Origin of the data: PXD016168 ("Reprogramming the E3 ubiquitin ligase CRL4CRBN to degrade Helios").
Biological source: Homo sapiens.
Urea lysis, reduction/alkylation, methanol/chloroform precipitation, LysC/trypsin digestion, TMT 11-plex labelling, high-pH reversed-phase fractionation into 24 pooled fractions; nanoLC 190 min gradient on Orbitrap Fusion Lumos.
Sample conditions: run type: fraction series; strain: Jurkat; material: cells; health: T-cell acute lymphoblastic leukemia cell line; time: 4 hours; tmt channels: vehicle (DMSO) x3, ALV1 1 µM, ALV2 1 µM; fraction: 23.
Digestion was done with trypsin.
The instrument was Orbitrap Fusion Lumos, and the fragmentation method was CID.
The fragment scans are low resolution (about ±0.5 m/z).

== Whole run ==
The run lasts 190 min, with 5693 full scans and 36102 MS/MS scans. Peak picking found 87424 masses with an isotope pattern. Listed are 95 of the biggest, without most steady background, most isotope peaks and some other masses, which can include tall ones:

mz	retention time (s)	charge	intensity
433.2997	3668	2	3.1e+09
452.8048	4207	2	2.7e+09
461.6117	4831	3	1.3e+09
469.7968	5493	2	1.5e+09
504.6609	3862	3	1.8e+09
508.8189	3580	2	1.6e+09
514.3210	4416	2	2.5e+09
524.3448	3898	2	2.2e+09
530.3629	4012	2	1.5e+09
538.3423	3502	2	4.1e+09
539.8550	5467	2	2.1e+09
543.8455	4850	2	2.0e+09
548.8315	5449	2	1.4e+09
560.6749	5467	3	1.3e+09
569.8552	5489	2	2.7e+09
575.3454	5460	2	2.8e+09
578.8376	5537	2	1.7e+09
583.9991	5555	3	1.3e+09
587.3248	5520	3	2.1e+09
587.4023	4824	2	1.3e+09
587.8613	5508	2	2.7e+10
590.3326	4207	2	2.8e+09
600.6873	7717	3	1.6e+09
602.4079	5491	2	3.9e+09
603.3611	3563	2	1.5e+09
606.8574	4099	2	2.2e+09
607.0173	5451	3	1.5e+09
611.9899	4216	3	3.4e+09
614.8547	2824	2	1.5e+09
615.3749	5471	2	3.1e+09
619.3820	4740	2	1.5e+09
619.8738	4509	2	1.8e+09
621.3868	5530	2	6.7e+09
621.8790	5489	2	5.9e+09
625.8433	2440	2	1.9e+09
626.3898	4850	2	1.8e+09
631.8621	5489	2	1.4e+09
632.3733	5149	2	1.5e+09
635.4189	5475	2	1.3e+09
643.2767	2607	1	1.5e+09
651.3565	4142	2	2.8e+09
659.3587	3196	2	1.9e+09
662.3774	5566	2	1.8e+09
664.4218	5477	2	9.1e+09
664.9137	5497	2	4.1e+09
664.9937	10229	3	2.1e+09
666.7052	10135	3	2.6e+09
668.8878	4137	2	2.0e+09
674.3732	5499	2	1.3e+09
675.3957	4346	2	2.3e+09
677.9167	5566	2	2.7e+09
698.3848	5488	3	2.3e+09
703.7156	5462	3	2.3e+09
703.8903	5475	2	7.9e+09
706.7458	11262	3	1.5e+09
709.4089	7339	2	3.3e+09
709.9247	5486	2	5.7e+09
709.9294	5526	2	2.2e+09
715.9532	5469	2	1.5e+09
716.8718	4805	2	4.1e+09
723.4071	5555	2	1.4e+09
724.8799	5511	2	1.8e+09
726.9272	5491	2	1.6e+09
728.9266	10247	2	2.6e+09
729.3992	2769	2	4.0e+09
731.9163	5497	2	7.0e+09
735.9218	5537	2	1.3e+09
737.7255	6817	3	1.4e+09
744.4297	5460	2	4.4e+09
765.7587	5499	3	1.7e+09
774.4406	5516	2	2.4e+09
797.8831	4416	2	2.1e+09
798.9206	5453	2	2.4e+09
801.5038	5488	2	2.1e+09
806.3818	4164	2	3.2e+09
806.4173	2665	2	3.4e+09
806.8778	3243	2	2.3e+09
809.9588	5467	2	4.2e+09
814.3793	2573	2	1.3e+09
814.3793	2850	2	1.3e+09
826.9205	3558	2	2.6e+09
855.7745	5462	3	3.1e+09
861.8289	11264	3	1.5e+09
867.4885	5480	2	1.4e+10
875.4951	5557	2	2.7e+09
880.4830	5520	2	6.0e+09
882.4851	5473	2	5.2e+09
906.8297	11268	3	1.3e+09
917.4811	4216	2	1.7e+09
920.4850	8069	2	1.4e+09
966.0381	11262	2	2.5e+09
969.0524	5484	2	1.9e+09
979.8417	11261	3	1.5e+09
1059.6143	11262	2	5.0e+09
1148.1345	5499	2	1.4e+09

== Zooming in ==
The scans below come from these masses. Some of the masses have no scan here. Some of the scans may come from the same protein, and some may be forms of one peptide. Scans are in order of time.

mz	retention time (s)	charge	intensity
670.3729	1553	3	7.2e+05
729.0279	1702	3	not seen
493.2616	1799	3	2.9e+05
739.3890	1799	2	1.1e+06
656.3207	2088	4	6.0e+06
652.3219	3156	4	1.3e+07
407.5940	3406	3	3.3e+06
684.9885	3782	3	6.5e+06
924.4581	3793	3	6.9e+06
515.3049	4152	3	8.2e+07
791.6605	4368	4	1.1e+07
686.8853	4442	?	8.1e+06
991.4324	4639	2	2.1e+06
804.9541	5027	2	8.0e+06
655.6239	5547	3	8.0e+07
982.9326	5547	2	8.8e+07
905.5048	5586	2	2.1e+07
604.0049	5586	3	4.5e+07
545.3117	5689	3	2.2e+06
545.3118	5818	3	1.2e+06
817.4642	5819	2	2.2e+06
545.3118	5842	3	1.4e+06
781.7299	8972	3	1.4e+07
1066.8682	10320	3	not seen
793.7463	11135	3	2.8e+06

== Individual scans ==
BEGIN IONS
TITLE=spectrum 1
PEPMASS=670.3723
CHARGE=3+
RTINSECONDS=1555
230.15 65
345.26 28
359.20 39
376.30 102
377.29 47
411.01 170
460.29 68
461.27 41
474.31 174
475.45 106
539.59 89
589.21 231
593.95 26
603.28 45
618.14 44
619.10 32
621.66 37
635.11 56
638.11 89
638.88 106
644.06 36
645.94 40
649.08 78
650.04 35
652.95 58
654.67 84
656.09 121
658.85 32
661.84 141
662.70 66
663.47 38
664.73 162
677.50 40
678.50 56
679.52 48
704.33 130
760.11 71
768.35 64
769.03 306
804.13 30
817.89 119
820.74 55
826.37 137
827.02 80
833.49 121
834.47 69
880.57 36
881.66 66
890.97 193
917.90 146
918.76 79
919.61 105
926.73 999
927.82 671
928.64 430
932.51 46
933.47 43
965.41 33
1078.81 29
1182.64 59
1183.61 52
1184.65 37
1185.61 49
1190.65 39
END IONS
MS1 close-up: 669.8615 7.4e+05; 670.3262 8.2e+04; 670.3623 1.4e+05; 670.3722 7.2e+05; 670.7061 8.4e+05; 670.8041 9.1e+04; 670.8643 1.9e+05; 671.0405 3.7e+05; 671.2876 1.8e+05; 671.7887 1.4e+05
Annotation: y(1) at 376.30, y(3)²⁺ at 411.01, b(2) at 474.31, y(5)²⁺ at 539.59, y(6)²⁺ at 589.21, b(3) at 603.28, b(9)²⁺ at 638.88, parent-H2O³⁺ at 664.73, b(4) at 704.33, b(10)²⁺ at 817.89, y(3) at 820.74, y(10)²⁺ at 826.37, b(5) at 833.49, b(5) M+1 at 834.47, b(6) at 932.51
Peptide call: (+229.16)-EDETEVQESK(+229.16)K(+229.16) (confidence 0.99)
From: A-kinase anchor protein 9 (AKAP9, Q99996)

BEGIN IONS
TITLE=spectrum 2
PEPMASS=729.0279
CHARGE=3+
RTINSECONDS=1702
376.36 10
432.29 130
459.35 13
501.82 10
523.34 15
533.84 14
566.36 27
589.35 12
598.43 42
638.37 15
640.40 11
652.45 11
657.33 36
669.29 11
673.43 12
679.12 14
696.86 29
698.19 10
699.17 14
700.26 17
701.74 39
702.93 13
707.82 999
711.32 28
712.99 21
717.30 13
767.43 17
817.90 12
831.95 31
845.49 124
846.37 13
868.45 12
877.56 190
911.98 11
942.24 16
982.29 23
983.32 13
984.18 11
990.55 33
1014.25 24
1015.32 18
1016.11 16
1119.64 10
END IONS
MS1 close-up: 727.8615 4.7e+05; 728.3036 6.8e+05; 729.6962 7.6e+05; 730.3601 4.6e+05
Annotation: b(2) at 432.29, y(12)³⁺ at 566.36, y(7)²⁺ at 598.43, b(13)²⁺ at 831.95, y(13)²⁺ at 877.56, b(8) at 990.55
Peptide call: (+229.16)-SN(+0.98)GALSTEEREEEM(+15.99)K(+229.16) (confidence 0.98)
From: ELKS/Rab6-interacting/CAST family member 1 (ERC1, Q8IUD2)

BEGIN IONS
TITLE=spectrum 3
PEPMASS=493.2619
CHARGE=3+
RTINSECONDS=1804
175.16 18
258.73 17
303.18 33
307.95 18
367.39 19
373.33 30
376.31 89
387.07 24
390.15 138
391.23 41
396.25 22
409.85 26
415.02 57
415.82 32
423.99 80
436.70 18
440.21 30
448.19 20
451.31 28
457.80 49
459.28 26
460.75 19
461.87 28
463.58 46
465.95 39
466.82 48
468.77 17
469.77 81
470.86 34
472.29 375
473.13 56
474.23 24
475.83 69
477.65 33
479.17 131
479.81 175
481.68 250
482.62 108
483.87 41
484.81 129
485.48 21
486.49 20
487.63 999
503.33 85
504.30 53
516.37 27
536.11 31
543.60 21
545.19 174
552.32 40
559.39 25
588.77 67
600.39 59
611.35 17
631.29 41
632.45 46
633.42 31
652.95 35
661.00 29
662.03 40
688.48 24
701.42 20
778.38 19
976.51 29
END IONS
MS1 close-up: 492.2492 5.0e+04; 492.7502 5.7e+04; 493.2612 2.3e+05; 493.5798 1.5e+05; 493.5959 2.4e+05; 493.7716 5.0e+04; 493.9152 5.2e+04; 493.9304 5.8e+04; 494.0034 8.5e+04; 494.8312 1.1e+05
Annotation: y(1) at 175.16, y(2) at 303.18, y(3) at 390.15, y(3) M+1 at 391.23, b(7)-H2O²⁺ at 479.17, parent-H2O³⁺ at 487.63, y(4) at 503.33, b(8)²⁺ at 545.19, b(3) at 559.39, y(5) at 632.45, b(4) at 688.48
Peptide call: (+229.16)-VTEEGTELSQR (confidence 0.99)
From: A-kinase anchor protein 9 (AKAP9, Q99996)

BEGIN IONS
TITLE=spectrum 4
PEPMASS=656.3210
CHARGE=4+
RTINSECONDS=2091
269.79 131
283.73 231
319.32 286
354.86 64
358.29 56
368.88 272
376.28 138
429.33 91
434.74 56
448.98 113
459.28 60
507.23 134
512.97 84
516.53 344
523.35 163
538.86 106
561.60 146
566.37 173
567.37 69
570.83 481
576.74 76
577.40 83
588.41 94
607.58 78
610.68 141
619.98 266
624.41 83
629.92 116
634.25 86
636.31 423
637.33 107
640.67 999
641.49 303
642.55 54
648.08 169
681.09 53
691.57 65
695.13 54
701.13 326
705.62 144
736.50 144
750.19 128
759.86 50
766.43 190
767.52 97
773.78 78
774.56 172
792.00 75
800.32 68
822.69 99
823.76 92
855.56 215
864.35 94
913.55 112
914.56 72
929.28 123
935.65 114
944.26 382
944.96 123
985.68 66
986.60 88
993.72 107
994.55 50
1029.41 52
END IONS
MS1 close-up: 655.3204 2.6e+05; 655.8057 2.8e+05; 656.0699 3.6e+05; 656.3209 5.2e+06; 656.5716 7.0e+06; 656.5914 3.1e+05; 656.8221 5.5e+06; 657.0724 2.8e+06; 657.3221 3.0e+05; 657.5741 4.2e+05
Annotation: b(3)²⁺ at 283.73, b(4)²⁺ at 319.32, b(5)²⁺ at 368.88, y(1) at 376.28, b(2) at 429.33, b(6)²⁺ at 448.98, b(7)²⁺ at 512.97, b(11)³⁺ at 516.53, y(2) at 523.35, y(6)²⁺ at 538.86, b(3) at 566.37, b(3) M+1 at 567.37, b(12)³⁺ at 570.83, b(13)³⁺ at 619.98, y(12)³⁺ at 629.92, b(15)³⁺ at 701.13, b(10)²⁺ at 705.62, b(5) at 736.50, y(4) at 766.43, y(4) M+1 at 767.52, b(11)²⁺ at 773.78, b(12)²⁺ at 855.56, y(5) at 913.55, y(5) M+1 at 914.56, b(13)²⁺ at 929.28, y(12)²⁺ at 944.26, y(13)²⁺ at 993.72
Peptide call: (+229.16)-QAHAVC(+57.02)QQEQHYFNEM(+15.99)K(+229.16) (confidence 0.99)
From: A-kinase anchor protein 9 (AKAP9, Q99996)

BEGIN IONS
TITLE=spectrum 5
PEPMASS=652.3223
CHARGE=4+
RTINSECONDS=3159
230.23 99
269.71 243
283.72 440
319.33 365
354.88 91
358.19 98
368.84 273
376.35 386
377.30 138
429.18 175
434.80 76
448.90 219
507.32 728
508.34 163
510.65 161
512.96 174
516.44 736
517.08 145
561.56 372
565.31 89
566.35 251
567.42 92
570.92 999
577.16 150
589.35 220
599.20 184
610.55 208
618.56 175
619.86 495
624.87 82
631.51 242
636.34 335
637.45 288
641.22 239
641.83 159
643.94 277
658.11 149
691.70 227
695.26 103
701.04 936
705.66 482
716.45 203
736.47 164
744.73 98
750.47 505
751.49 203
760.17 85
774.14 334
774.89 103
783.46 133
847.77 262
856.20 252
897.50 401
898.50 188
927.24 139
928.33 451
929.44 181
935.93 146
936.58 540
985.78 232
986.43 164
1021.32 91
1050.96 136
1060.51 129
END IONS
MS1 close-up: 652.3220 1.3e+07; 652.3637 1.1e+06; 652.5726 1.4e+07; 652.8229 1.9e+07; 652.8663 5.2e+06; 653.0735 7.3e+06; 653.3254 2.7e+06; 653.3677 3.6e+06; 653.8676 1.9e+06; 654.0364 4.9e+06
Relative to scan 4, this peptide measures about 15.99 Da lighter. Shared peaks include scan 4's b(6)²⁺, b(7)²⁺, b(10)²⁺, b(11)²⁺, b(11)³⁺, b(13)³⁺, b(15)³⁺ and y(1). Shifted by that mass, divided by the ion's charge: that scan's y(2) to 507.32, y(4) to 750.47, y(5) to 897.50, y(12)²⁺ to 935.93.
Annotation: b(3)²⁺ at 283.72, b(4)²⁺ at 319.33, b(1) at 358.19, b(5)²⁺ at 368.84, y(1) at 376.35, y(1) M+1 at 377.30, b(6)²⁺ at 448.90, y(2) at 507.32, y(2) M+1 at 508.34, b(7)²⁺ at 512.96, b(11)³⁺ at 516.44, b(3) at 566.35, b(3) M+1 at 567.42, b(12)³⁺ or y(11)³⁺ at 570.92, b(8)²⁺ at 577.16, b(13)³⁺ at 619.86, y(3) at 636.34, b(15)³⁺ at 701.04, b(10)²⁺ at 705.66, b(5) at 736.47, y(4) at 750.47, y(4) M+1 at 751.49, b(11)²⁺ at 774.14, y(11)²⁺ at 856.20, y(5) at 897.50, y(5) M+1 at 898.50, y(12)²⁺ at 935.93, y(14)²⁺ at 1021.32, b(15)²⁺ at 1050.96, y(6) at 1060.51
Peptide call: (+229.16)-QAHAVC(+57.02)QQEQHYFNEMK(+229.16) (confidence 0.99)
From: A-kinase anchor protein 9 (AKAP9, Q99996)

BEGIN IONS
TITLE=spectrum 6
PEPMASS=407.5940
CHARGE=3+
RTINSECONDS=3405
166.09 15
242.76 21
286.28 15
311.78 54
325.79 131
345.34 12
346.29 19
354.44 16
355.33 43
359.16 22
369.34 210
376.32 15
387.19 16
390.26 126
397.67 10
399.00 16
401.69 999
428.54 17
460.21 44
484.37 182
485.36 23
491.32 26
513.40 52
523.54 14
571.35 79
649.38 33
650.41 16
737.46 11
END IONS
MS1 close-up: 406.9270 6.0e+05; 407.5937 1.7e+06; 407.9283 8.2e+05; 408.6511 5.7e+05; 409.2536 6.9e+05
Annotation: y(4)²⁺ at 242.76, b(4)²⁺ at 325.79, b(5)²⁺ at 369.34, parent-H2O³⁺ at 401.69, y(4) at 484.37, b(3) at 513.40, y(5) at 571.35, b(5) at 737.46
Peptide call: (+229.16)-LLGHSPVLR (confidence 0.99)
From: M-phase inducer phosphatase 2 (CDC25B, P30305)

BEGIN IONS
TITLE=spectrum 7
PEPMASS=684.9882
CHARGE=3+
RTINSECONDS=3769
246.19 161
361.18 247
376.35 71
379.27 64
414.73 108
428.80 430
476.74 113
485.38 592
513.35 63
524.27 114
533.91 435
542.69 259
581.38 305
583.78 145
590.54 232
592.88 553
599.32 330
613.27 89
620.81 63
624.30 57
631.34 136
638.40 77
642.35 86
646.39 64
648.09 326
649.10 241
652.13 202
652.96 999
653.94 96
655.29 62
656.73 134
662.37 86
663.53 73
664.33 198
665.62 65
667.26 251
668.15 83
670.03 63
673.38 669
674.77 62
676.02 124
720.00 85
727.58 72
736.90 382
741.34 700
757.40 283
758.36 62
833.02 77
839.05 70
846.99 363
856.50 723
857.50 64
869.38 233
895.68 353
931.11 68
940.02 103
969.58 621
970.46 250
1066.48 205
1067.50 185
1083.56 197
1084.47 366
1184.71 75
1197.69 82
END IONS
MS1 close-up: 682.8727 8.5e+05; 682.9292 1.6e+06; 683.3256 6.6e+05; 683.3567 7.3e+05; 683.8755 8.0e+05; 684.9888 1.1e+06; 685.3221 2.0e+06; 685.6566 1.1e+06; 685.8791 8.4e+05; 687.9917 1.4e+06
Annotation: y(2) at 246.19, y(3) at 361.18, b(5)²⁺ at 379.27, b(6)²⁺ at 428.80, y(8)-H2O²⁺ at 476.74, a(3) at 485.38, b(3) at 513.35, y(4) at 524.27, y(9)²⁺ or b(8)²⁺ at 542.69, y(5) at 581.38, b(9)-H2O²⁺ at 583.78, y(10)-H2O²⁺ at 590.54, b(9)²⁺ at 592.88, y(10)²⁺ at 599.32, b(4)-H2O at 624.30, b(4) at 642.35, b(10)-H2O²⁺ at 648.09, b(10)²⁺ at 656.73, b(11)²⁺ at 736.90, y(6) at 741.34, b(5) at 757.40, b(5) M+1 at 758.36, b(13)²⁺ at 846.99, b(6) at 856.50, b(6) M+1 at 857.50, y(7) at 869.38, b(14)-H2O²⁺ at 895.68, b(15)-H2O²⁺ at 931.11, b(15)²⁺ at 940.02, b(7) at 969.58, y(9)-H2O or b(8)-NH3 at 1066.48, b(8) at 1083.56, y(9) at 1084.47, b(9) at 1184.71, y(10) at 1197.69
Peptide call: (+229.16)-DPAEDVINTQC(+57.02)GYDAR (confidence 0.99)
From: Tetraspanin-5 (TSPAN5, P62079)

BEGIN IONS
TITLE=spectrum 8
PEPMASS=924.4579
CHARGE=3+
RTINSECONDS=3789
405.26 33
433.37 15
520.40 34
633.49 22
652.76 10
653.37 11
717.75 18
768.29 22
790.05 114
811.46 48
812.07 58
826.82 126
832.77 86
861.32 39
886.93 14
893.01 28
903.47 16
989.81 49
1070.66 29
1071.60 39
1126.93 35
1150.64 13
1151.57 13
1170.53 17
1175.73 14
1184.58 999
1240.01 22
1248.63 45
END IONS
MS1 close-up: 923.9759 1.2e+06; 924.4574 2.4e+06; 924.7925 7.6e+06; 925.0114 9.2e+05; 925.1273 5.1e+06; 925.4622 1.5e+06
Annotation: b(3) at 405.26, y(2) at 433.37, y(3) at 520.40, y(4) at 633.49, y(11)²⁺ at 768.29, b(13)-H2O²⁺ or y(18)³⁺ at 790.05, y(12)²⁺ at 811.46, y(19)-H2O³⁺ or y(19)-NH3³⁺ at 826.82, y(19)³⁺ at 832.77, y(13)²⁺ at 861.32, y(15)²⁺ at 989.81, b(9) at 1150.64, y(8) at 1175.73
Peptide call: LYQPEYQEVSTEEQREEISGK(+229.16) (confidence 0.99)
From: Hypoxia up-regulated protein 1 (HYOU1, Q9Y4L1)

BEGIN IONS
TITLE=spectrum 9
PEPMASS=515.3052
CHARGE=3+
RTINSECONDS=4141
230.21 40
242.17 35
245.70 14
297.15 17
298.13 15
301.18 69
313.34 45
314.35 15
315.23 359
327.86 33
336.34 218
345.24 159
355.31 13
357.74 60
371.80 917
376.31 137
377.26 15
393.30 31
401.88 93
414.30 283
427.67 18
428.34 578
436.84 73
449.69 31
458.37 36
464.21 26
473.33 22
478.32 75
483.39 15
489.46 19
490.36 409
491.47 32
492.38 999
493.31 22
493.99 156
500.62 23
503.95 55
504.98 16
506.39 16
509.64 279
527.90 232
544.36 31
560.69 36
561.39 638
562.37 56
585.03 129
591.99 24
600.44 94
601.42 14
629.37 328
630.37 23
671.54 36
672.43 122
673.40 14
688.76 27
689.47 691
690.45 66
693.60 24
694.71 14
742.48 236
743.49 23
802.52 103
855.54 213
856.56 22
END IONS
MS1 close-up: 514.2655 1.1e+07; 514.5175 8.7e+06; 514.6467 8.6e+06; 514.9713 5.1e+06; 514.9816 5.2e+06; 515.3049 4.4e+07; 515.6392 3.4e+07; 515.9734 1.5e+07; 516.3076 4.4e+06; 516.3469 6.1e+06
Annotation: b(3)²⁺ at 315.23, b(1) or y(4)²⁺ at 345.24, b(4)²⁺ at 371.80, y(1) at 376.31, y(1) M+1 at 377.26, y(5)²⁺ at 401.88, b(5)²⁺ at 428.34, y(6)²⁺ at 458.37, y(2)-NH3 at 473.33, y(2) at 490.36, y(2) M+1 at 491.47, b(6)²⁺ or b(2) at 492.38, parent-H2O³⁺ at 509.64, b(7)²⁺ at 527.90, y(3)-NH3 at 544.36, y(3) at 561.39, y(3) M+1 at 562.37, b(8)²⁺ at 585.03, y(8)²⁺ at 600.44, b(3) at 629.37, b(3) M+1 at 630.37, y(4)-NH3 at 672.43, y(4)-NH3 M+1 at 673.40, y(4) at 689.47, y(4) M+1 at 690.45, b(4) at 742.48, b(4) M+1 at 743.49, y(5) at 802.52, b(5) at 855.54, b(5) M+1 at 856.56
Peptide call: (+229.16)-DFHLIQANK(+229.16) (confidence 0.99)
From: Mesoderm induction early response protein 1 (MIER1, Q8N108)

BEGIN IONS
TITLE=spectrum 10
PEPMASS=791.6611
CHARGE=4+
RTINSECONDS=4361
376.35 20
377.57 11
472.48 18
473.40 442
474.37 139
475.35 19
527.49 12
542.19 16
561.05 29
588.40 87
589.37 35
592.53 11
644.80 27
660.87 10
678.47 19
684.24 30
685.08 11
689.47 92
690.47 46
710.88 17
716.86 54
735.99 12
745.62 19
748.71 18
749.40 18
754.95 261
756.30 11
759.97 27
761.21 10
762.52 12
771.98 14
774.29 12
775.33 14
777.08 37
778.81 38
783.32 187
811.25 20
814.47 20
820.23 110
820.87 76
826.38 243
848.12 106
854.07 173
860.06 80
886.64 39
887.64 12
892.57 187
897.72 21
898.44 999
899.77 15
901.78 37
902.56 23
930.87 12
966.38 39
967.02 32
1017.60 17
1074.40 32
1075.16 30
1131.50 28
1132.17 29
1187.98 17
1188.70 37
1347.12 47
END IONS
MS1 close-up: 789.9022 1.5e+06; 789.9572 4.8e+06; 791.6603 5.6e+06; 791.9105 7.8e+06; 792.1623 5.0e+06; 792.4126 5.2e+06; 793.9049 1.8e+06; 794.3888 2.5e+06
Annotation: y(1) at 376.35, y(2) at 473.40, y(2) M+1 at 474.37, b(6)²⁺ at 561.05, y(3) at 588.40, y(3) M+1 at 589.37, y(4) at 689.47, y(4) M+1 at 690.47, y(12)-H2O²⁺ or y(12)-NH3²⁺ at 783.32, b(11)²⁺ at 820.23, y(21)³⁺ at 860.06, y(6)-NH3 at 886.64, y(6)-NH3 M+1 at 887.64, b(12)-H2O²⁺ at 892.57, b(12)²⁺ at 901.78, b(13)²⁺ at 966.38, b(15)²⁺ at 1074.40
Peptide call: (+229.16)-K(+229.16)PLHADMDTNGYETDNLTTDPK(+229.16) (confidence 0.99)
From: Mesoderm induction early response protein 1 (MIER1, Q8N108)

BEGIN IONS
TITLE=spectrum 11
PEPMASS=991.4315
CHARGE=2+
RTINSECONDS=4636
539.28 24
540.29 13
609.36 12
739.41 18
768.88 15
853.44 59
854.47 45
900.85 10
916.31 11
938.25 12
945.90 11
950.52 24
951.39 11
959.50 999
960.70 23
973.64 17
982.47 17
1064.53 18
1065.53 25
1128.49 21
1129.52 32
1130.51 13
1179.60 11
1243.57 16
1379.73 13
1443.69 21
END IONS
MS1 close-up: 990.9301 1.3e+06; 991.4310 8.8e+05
Annotation: y(4) at 539.28, b(3) at 609.36, y(6) at 739.41, b(5) at 853.44, b(6)-H2O at 982.47, y(9) at 1128.49, b(7) at 1129.52, b(7) M+1 at 1130.51
Peptide call: (+229.16)-SYEEDM(+15.99)EIAEGC(+57.02)FR via the M+1 peak (confidence 0.90)
From: RNA helicase aquarius (AQR, O60306)

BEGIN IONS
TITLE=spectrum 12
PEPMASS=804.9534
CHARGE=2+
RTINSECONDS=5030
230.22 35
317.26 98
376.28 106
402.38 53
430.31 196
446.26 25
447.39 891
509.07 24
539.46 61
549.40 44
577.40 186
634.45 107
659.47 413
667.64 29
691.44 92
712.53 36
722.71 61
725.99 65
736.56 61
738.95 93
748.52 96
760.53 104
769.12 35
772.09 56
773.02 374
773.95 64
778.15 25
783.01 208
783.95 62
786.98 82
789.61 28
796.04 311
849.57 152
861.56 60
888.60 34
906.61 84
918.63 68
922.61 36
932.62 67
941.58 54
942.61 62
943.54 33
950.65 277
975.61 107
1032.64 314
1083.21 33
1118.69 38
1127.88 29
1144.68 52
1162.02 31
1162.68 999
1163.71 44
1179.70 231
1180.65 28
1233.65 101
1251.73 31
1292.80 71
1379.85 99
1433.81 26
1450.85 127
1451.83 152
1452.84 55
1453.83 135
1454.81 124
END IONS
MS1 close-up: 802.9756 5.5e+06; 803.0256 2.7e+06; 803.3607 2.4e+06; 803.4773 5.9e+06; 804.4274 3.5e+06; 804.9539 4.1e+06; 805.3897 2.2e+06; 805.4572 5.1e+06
Annotation: b(1) at 317.26, y(1) at 376.28, a(2) at 402.38, b(2) at 430.31, y(2) at 447.39, a(3) at 549.40, b(3) at 577.40, b(4) at 634.45, y(4) at 659.47, b(5) at 691.44, b(6) at 748.52, y(5) at 760.53, parent-H2O²⁺ at 796.04, b(7) at 849.57, y(6) at 861.56, y(7) at 918.63, a(8) at 922.61, b(8)-H2O at 932.62, b(8) at 950.65, y(8) at 975.61, y(9) at 1032.64, b(10)-H2O at 1144.68, b(10) at 1162.68, b(10) M+1 at 1163.71, y(10) at 1179.70, y(10) M+1 at 1180.65, b(11) at 1233.65, y(11) at 1292.80
Peptide call: (+229.16)-SLFGGGTTPDAK(+229.16) (confidence 0.99)
From: Hypoxia up-regulated protein 1 (HYOU1, Q9Y4L1)

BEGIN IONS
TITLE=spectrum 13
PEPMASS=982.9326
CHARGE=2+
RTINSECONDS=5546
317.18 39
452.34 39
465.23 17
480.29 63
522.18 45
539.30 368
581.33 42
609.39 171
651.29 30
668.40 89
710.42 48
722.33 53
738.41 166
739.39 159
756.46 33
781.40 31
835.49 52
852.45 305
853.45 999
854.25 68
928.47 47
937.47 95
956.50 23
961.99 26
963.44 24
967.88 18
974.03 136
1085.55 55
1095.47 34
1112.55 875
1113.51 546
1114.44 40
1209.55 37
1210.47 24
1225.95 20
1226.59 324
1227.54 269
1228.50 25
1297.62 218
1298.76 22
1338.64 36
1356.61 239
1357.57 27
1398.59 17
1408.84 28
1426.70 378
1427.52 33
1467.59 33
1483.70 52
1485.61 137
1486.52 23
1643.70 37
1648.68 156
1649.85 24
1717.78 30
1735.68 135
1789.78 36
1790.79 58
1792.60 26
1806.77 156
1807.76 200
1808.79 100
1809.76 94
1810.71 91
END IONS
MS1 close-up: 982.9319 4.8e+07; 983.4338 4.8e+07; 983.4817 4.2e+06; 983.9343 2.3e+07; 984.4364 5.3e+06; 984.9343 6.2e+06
Annotation: b(1) at 317.18, a(2) at 452.34, y(3)-NH3 at 465.23, b(2) at 480.29, y(4)-NH3 at 522.18, y(4) at 539.30, a(3) at 581.33, b(3) at 609.39, y(5)-NH3 at 651.29, y(5) at 668.40, a(4) at 710.42, y(6)-NH3 at 722.33, b(4) at 738.41, y(6) at 739.39, y(7) at 852.45, b(5) at 853.45, b(5) M+1 at 854.25, a(6) at 956.50, y(8)-H2O at 963.44, parent-H2O²⁺ at 974.03, a(7) at 1085.55, y(9) at 1112.55, y(10)-H2O at 1209.55, b(8) at 1226.59, y(10) at 1227.54, y(10) M+1 at 1228.50, b(9) at 1297.62, b(9) M+1 at 1298.76, y(11)-H2O at 1338.64, y(11) at 1356.61, y(11) M+1 at 1357.57, a(10) at 1398.59, b(10) at 1426.70, b(10) M+1 at 1427.52, y(12)-H2O at 1467.59, b(11) at 1483.70, y(12) at 1485.61, y(12) M+1 at 1486.52, b(12) at 1643.70, y(13) at 1648.68, y(13) M+1 at 1649.85, b(13) at 1790.79
Peptide call: (+229.16)-SYEEDMEIAEGC(+57.02)FR (confidence 0.99)
From: RNA helicase aquarius (AQR, O60306)

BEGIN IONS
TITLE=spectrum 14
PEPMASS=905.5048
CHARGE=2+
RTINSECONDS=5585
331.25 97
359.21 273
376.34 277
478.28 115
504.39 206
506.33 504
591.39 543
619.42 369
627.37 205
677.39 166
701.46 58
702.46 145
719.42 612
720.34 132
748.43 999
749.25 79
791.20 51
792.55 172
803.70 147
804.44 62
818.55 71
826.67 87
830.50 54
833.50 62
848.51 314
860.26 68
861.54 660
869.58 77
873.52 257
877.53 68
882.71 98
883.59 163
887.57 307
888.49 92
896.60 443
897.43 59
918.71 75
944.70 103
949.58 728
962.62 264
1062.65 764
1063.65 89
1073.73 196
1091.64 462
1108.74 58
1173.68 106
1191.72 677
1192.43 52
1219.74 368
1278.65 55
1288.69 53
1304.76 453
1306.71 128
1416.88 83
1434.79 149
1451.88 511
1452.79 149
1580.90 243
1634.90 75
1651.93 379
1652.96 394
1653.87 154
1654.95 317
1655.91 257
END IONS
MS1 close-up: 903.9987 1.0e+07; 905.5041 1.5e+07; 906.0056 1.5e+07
Annotation: a(1) at 331.25, b(1) at 359.21, y(1) at 376.34, a(2) at 478.28, y(2) at 504.39, b(2) at 506.33, y(3) or a(3) at 591.39, b(3) at 619.42, y(4)-H2O at 701.46, y(4)-NH3 at 702.46, y(4) at 719.42, y(4) M+1 at 720.34, b(4) at 748.43, b(4) M+1 at 749.25, y(5)-H2O at 830.50, a(5) at 833.50, y(5) at 848.51, b(5) at 861.54, parent-H2O²⁺ at 896.60, b(6)-H2O at 944.70, y(6) at 949.58, b(6) at 962.62, y(7) at 1062.65, y(7) M+1 at 1063.65, b(7)-H2O at 1073.73, b(7) at 1091.64, y(8)-H2O at 1173.68, y(8) at 1191.72, b(8) at 1219.74, a(9) at 1278.65, b(9)-H2O at 1288.69, y(9) at 1304.76, b(9) at 1306.71, b(10)-H2O at 1416.88, b(10) at 1434.79, y(10) at 1451.88, y(10) M+1 at 1452.79
Peptide call: (+229.16)-EFLELTEQSQK(+229.16) (confidence 0.99)
From: A-kinase anchor protein 9 (AKAP9, Q99996)

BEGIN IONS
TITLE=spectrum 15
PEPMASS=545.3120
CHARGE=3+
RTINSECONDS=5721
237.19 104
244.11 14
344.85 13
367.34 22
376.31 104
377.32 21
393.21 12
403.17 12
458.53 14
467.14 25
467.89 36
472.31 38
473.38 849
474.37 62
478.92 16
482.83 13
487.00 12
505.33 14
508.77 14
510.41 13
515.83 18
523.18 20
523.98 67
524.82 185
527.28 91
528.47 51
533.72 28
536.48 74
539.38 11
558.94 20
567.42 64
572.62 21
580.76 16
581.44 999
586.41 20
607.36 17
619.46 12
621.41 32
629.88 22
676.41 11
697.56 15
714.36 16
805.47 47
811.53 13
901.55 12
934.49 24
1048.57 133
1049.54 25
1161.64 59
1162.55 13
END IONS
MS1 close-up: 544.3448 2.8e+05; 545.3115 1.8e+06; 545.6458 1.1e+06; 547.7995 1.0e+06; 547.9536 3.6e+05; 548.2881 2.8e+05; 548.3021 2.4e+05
Annotation: y(2)²⁺ at 237.19, y(1) at 376.31, y(1) M+1 at 377.32, b(6)²⁺ at 467.89, b(2) at 472.31, y(2) at 473.38, y(2) M+1 at 474.37, b(7)²⁺ at 524.82, b(8)²⁺ at 581.44, y(3) at 586.41, b(9)²⁺ at 629.88, b(5) at 805.47, b(6) at 934.49, b(7) at 1048.57, b(7) M+1 at 1049.54, b(8) at 1161.64
Peptide call: (+229.16)-LEFGEENLPK(+229.16) (confidence 0.99)
From: A-kinase anchor protein 9 (AKAP9, Q99996)

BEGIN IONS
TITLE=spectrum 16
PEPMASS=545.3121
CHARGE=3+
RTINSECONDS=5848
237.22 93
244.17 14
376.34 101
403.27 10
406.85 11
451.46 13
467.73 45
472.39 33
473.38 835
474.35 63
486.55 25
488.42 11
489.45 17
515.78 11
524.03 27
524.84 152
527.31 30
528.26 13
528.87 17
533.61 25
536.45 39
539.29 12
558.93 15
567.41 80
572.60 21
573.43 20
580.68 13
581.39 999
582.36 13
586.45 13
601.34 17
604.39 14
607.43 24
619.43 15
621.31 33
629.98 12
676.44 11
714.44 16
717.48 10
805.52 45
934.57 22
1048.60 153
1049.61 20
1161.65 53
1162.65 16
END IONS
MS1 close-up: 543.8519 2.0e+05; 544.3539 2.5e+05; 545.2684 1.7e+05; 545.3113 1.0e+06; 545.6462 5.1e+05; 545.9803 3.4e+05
Same precursor as scan 15, but 2 min later. The peaks in common include that scan's b(6)²⁺, b(7), b(7)²⁺, b(8), b(8)²⁺, y(1), y(2) and y(2)²⁺.
Annotation: y(2)²⁺ at 237.22, y(1) at 376.34, b(6)²⁺ at 467.73, b(2) at 472.39, y(2) at 473.38, y(2) M+1 at 474.35, b(7)²⁺ at 524.84, b(8)-H2O²⁺ at 572.60, b(8)²⁺ at 581.39, b(5) at 805.52, b(6) at 934.57, b(7) at 1048.60, b(7) M+1 at 1049.61, b(8) at 1161.65
Peptide call: (+229.16)-LEFGEENLPK(+229.16) (confidence 0.99)
From: A-kinase anchor protein 9 (AKAP9, Q99996)

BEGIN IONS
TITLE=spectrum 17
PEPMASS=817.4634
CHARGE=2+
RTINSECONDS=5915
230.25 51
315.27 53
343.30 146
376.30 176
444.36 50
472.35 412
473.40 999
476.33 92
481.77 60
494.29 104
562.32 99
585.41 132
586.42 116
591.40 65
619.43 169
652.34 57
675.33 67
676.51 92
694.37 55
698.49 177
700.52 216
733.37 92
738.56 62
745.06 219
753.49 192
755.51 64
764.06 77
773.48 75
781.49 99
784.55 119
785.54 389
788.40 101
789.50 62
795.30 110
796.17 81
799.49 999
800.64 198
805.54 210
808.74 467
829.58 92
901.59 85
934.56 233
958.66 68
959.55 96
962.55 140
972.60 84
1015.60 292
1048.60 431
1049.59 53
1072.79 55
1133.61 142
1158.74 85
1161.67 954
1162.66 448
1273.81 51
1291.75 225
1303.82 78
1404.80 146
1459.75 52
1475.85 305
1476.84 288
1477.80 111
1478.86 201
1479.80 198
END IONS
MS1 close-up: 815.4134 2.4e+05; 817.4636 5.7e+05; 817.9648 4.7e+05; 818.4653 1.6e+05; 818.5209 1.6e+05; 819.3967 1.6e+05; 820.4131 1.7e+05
The same neutral mass as scan 15, in a different charge state, but 3 min later. Shared peaks include scan 15's b(2), b(5), b(6), b(7), b(8), y(1) and y(2).
Annotation: a(1) at 315.27, b(1) at 343.30, y(1) at 376.30, a(2) at 444.36, b(2) at 472.35, y(2) at 473.40, a(3) at 591.40, b(3) at 619.43, b(4) at 676.51, y(4) at 700.52, b(5) at 805.54, parent-H2O²⁺ at 808.74, y(5) at 829.58, b(6) at 934.56, y(6) at 958.66, y(7) at 1015.60, b(7) at 1048.60, b(7) M+1 at 1049.59, b(8) at 1161.67, y(8) at 1162.66, y(9)-H2O at 1273.81, y(9) at 1291.75
Peptide call: (+229.16)-LEFGEENLPK(+229.16) (confidence 0.99)
From: A-kinase anchor protein 9 (AKAP9, Q99996)

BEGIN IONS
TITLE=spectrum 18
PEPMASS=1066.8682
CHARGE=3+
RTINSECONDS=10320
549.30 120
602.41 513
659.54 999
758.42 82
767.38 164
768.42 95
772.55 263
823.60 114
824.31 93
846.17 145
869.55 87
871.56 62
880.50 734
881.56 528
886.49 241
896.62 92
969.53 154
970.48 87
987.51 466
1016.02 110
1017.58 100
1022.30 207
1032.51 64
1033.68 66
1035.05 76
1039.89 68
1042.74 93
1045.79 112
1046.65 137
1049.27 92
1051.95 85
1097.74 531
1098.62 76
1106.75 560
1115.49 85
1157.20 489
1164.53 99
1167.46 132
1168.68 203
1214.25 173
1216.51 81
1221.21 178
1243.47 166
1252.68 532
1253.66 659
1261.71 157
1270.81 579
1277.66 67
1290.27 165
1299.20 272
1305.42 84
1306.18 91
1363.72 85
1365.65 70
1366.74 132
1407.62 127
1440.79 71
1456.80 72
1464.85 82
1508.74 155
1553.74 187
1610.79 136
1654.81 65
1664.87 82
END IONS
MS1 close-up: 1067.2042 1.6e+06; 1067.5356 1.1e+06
Annotation: y(3) at 602.41, y(4) at 659.54, b(7) at 758.42, y(5) at 772.55, y(13)²⁺ at 846.17, b(8)-NH3 at 869.55, y(6) at 871.56, b(8) at 886.49, y(14)²⁺ at 896.62, b(9) at 987.51, b(17)²⁺ at 1016.02, b(18)-H2O²⁺ at 1042.74, y(16)-H2O²⁺ at 1049.27, y(8) at 1097.74, y(8) M+1 at 1098.62, y(17)²⁺ at 1106.75, y(18)²⁺ at 1157.20, b(20)²⁺ at 1164.53, y(9) at 1168.68, b(21)²⁺ at 1214.25, y(19)²⁺ at 1221.21, b(22)-H2O²⁺ at 1261.71, b(22)²⁺ at 1270.81, y(20)²⁺ at 1277.66, b(23)-H2O²⁺ at 1290.27, b(23)²⁺ at 1299.20, b(12) at 1407.62, b(13) at 1508.74
Peptide call: ETTQNALQTPC(+57.02)YTPYYVAPEVLGPEK(+229.16) (confidence 0.90)
From: MAP kinase-activated protein kinase 3 (MAPKAPK3, Q16644)

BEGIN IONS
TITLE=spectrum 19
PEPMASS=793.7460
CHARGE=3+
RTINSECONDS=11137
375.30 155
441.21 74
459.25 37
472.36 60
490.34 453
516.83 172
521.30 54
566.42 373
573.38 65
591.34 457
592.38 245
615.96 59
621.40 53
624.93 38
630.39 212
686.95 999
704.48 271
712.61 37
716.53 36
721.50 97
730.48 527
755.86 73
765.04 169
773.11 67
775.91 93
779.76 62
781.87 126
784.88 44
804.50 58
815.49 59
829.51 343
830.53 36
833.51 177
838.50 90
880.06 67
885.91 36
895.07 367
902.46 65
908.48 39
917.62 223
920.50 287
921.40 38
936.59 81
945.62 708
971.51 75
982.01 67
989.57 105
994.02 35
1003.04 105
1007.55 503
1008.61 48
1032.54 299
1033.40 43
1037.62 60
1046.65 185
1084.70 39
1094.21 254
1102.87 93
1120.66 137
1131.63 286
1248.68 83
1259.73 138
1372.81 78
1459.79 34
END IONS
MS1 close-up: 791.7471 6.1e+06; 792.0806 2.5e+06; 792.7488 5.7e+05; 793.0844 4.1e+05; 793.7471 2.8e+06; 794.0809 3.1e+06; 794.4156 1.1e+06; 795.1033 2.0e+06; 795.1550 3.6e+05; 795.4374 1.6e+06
Annotation: y(3) at 375.30, y(4)-H2O at 472.36, y(4) at 490.34, b(7)²⁺ at 516.83, b(2) at 521.30, b(8)²⁺ at 566.42, y(5)-H2O at 573.38, y(5) at 591.34, y(11)-H2O²⁺ at 615.96, b(9)-H2O²⁺ at 621.40, y(11)²⁺ at 624.93, b(9)²⁺ at 630.39, b(10)²⁺ at 686.95, y(6) at 704.48, b(11)-H2O²⁺ at 721.50, b(11)²⁺ at 730.48, b(12)-H2O²⁺ at 765.04, b(5) at 804.50, y(7)-H2O at 815.49, b(13)-H2O²⁺ at 829.51, y(7) at 833.51, b(13)²⁺ at 838.50, y(8)-H2O at 902.46, b(6) at 917.62, y(8) at 920.50, y(8) M+1 at 921.40, b(15)-H2O²⁺ at 936.59, b(15)²⁺ at 945.62, y(9)-H2O at 989.57, b(16)²⁺ at 1003.04, y(9) at 1007.55, y(9) M+1 at 1008.61, b(7) at 1032.54, b(7) M+1 at 1033.40, b(17)-H2O²⁺ at 1037.62, b(17)²⁺ at 1046.65, b(18)-H2O²⁺ at 1094.21, y(10) at 1120.66, b(8) at 1131.63, y(11) at 1248.68, b(9) at 1259.73, b(10) at 1372.81, b(11) at 1459.79
Peptide call: (+229.16)-YQAPDIDVQLSSELTDSLR (confidence 0.99)
From: Ribosome biogenesis protein NOP53 (NOP53, Q9NZM5)

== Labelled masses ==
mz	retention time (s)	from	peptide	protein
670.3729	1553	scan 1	(+229.16)-EDETEVQESK(+229.16)K(+229.16)	AKAP9
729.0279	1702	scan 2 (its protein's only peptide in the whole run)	(+229.16)-SN(+0.98)GALSTEEREEEM(+15.99)K(+229.16)	ERC1 (rests on one peptide)
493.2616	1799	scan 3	(+229.16)-VTEEGTELSQR	AKAP9
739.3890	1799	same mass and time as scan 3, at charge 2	(+229.16)-VTEEGTELSQR	AKAP9
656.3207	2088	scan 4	(+229.16)-QAHAVC(+57.02)QQEQHYFNEM(+15.99)K(+229.16)	AKAP9
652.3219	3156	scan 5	(+229.16)-QAHAVC(+57.02)QQEQHYFNEMK(+229.16)	AKAP9
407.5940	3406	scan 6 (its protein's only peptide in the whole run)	(+229.16)-LLGHSPVLR	CDC25B (rests on one peptide)
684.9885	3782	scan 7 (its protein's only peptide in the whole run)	(+229.16)-DPAEDVINTQC(+57.02)GYDAR	TSPAN5 (rests on one peptide)
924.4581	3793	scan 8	LYQPEYQEVSTEEQREEISGK(+229.16)	HYOU1
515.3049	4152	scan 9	(+229.16)-DFHLIQANK(+229.16)	MIER1
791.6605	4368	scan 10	(+229.16)-K(+229.16)PLHADMDTNGYETDNLTTDPK(+229.16)	MIER1
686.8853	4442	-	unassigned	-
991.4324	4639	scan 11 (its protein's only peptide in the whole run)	(+229.16)-SYEEDM(+15.99)EIAEGC(+57.02)FR via the M+1 peak	AQR (rests on one peptide)
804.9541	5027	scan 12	(+229.16)-SLFGGGTTPDAK(+229.16)	HYOU1
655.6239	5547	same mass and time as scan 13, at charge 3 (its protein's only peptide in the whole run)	(+229.16)-SYEEDMEIAEGC(+57.02)FR	AQR (rests on one peptide)
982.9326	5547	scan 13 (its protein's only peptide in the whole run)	(+229.16)-SYEEDMEIAEGC(+57.02)FR	AQR (rests on one peptide)
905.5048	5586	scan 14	(+229.16)-EFLELTEQSQK(+229.16)	AKAP9
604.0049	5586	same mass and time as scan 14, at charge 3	(+229.16)-EFLELTEQSQK(+229.16)	AKAP9
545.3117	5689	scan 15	(+229.16)-LEFGEENLPK(+229.16)	AKAP9
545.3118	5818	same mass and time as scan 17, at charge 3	(+229.16)-LEFGEENLPK(+229.16)	AKAP9
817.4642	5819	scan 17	(+229.16)-LEFGEENLPK(+229.16)	AKAP9
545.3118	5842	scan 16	(+229.16)-LEFGEENLPK(+229.16)	AKAP9
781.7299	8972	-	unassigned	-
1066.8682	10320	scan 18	ETTQNALQTPC(+57.02)YTPYYVAPEVLGPEK(+229.16)	MAPKAPK3
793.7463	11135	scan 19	(+229.16)-YQAPDIDVQLSSELTDSLR	NOP53

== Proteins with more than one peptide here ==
- Scans 1, 3, 4, 5, 14, 15, 16 and 17: 5 peptides of A-kinase anchor protein 9 (AKAP9, Q99996). These scans cover residues 227-237, 1290-1299, 1476-1492, 1814-1824 and 2753-2763 of its 3907 residues.
- Scans 8 and 12: 2 peptides of Hypoxia up-regulated protein 1 (HYOU1, Q9Y4L1). These scans cover residues 583-594 and 754-774 of its 999 residues.
- Scans 9 and 10: 2 peptides of Mesoderm induction early response protein 1 (MIER1, Q8N108). These scans cover residues 306-314 and 435-456 of its 512 residues.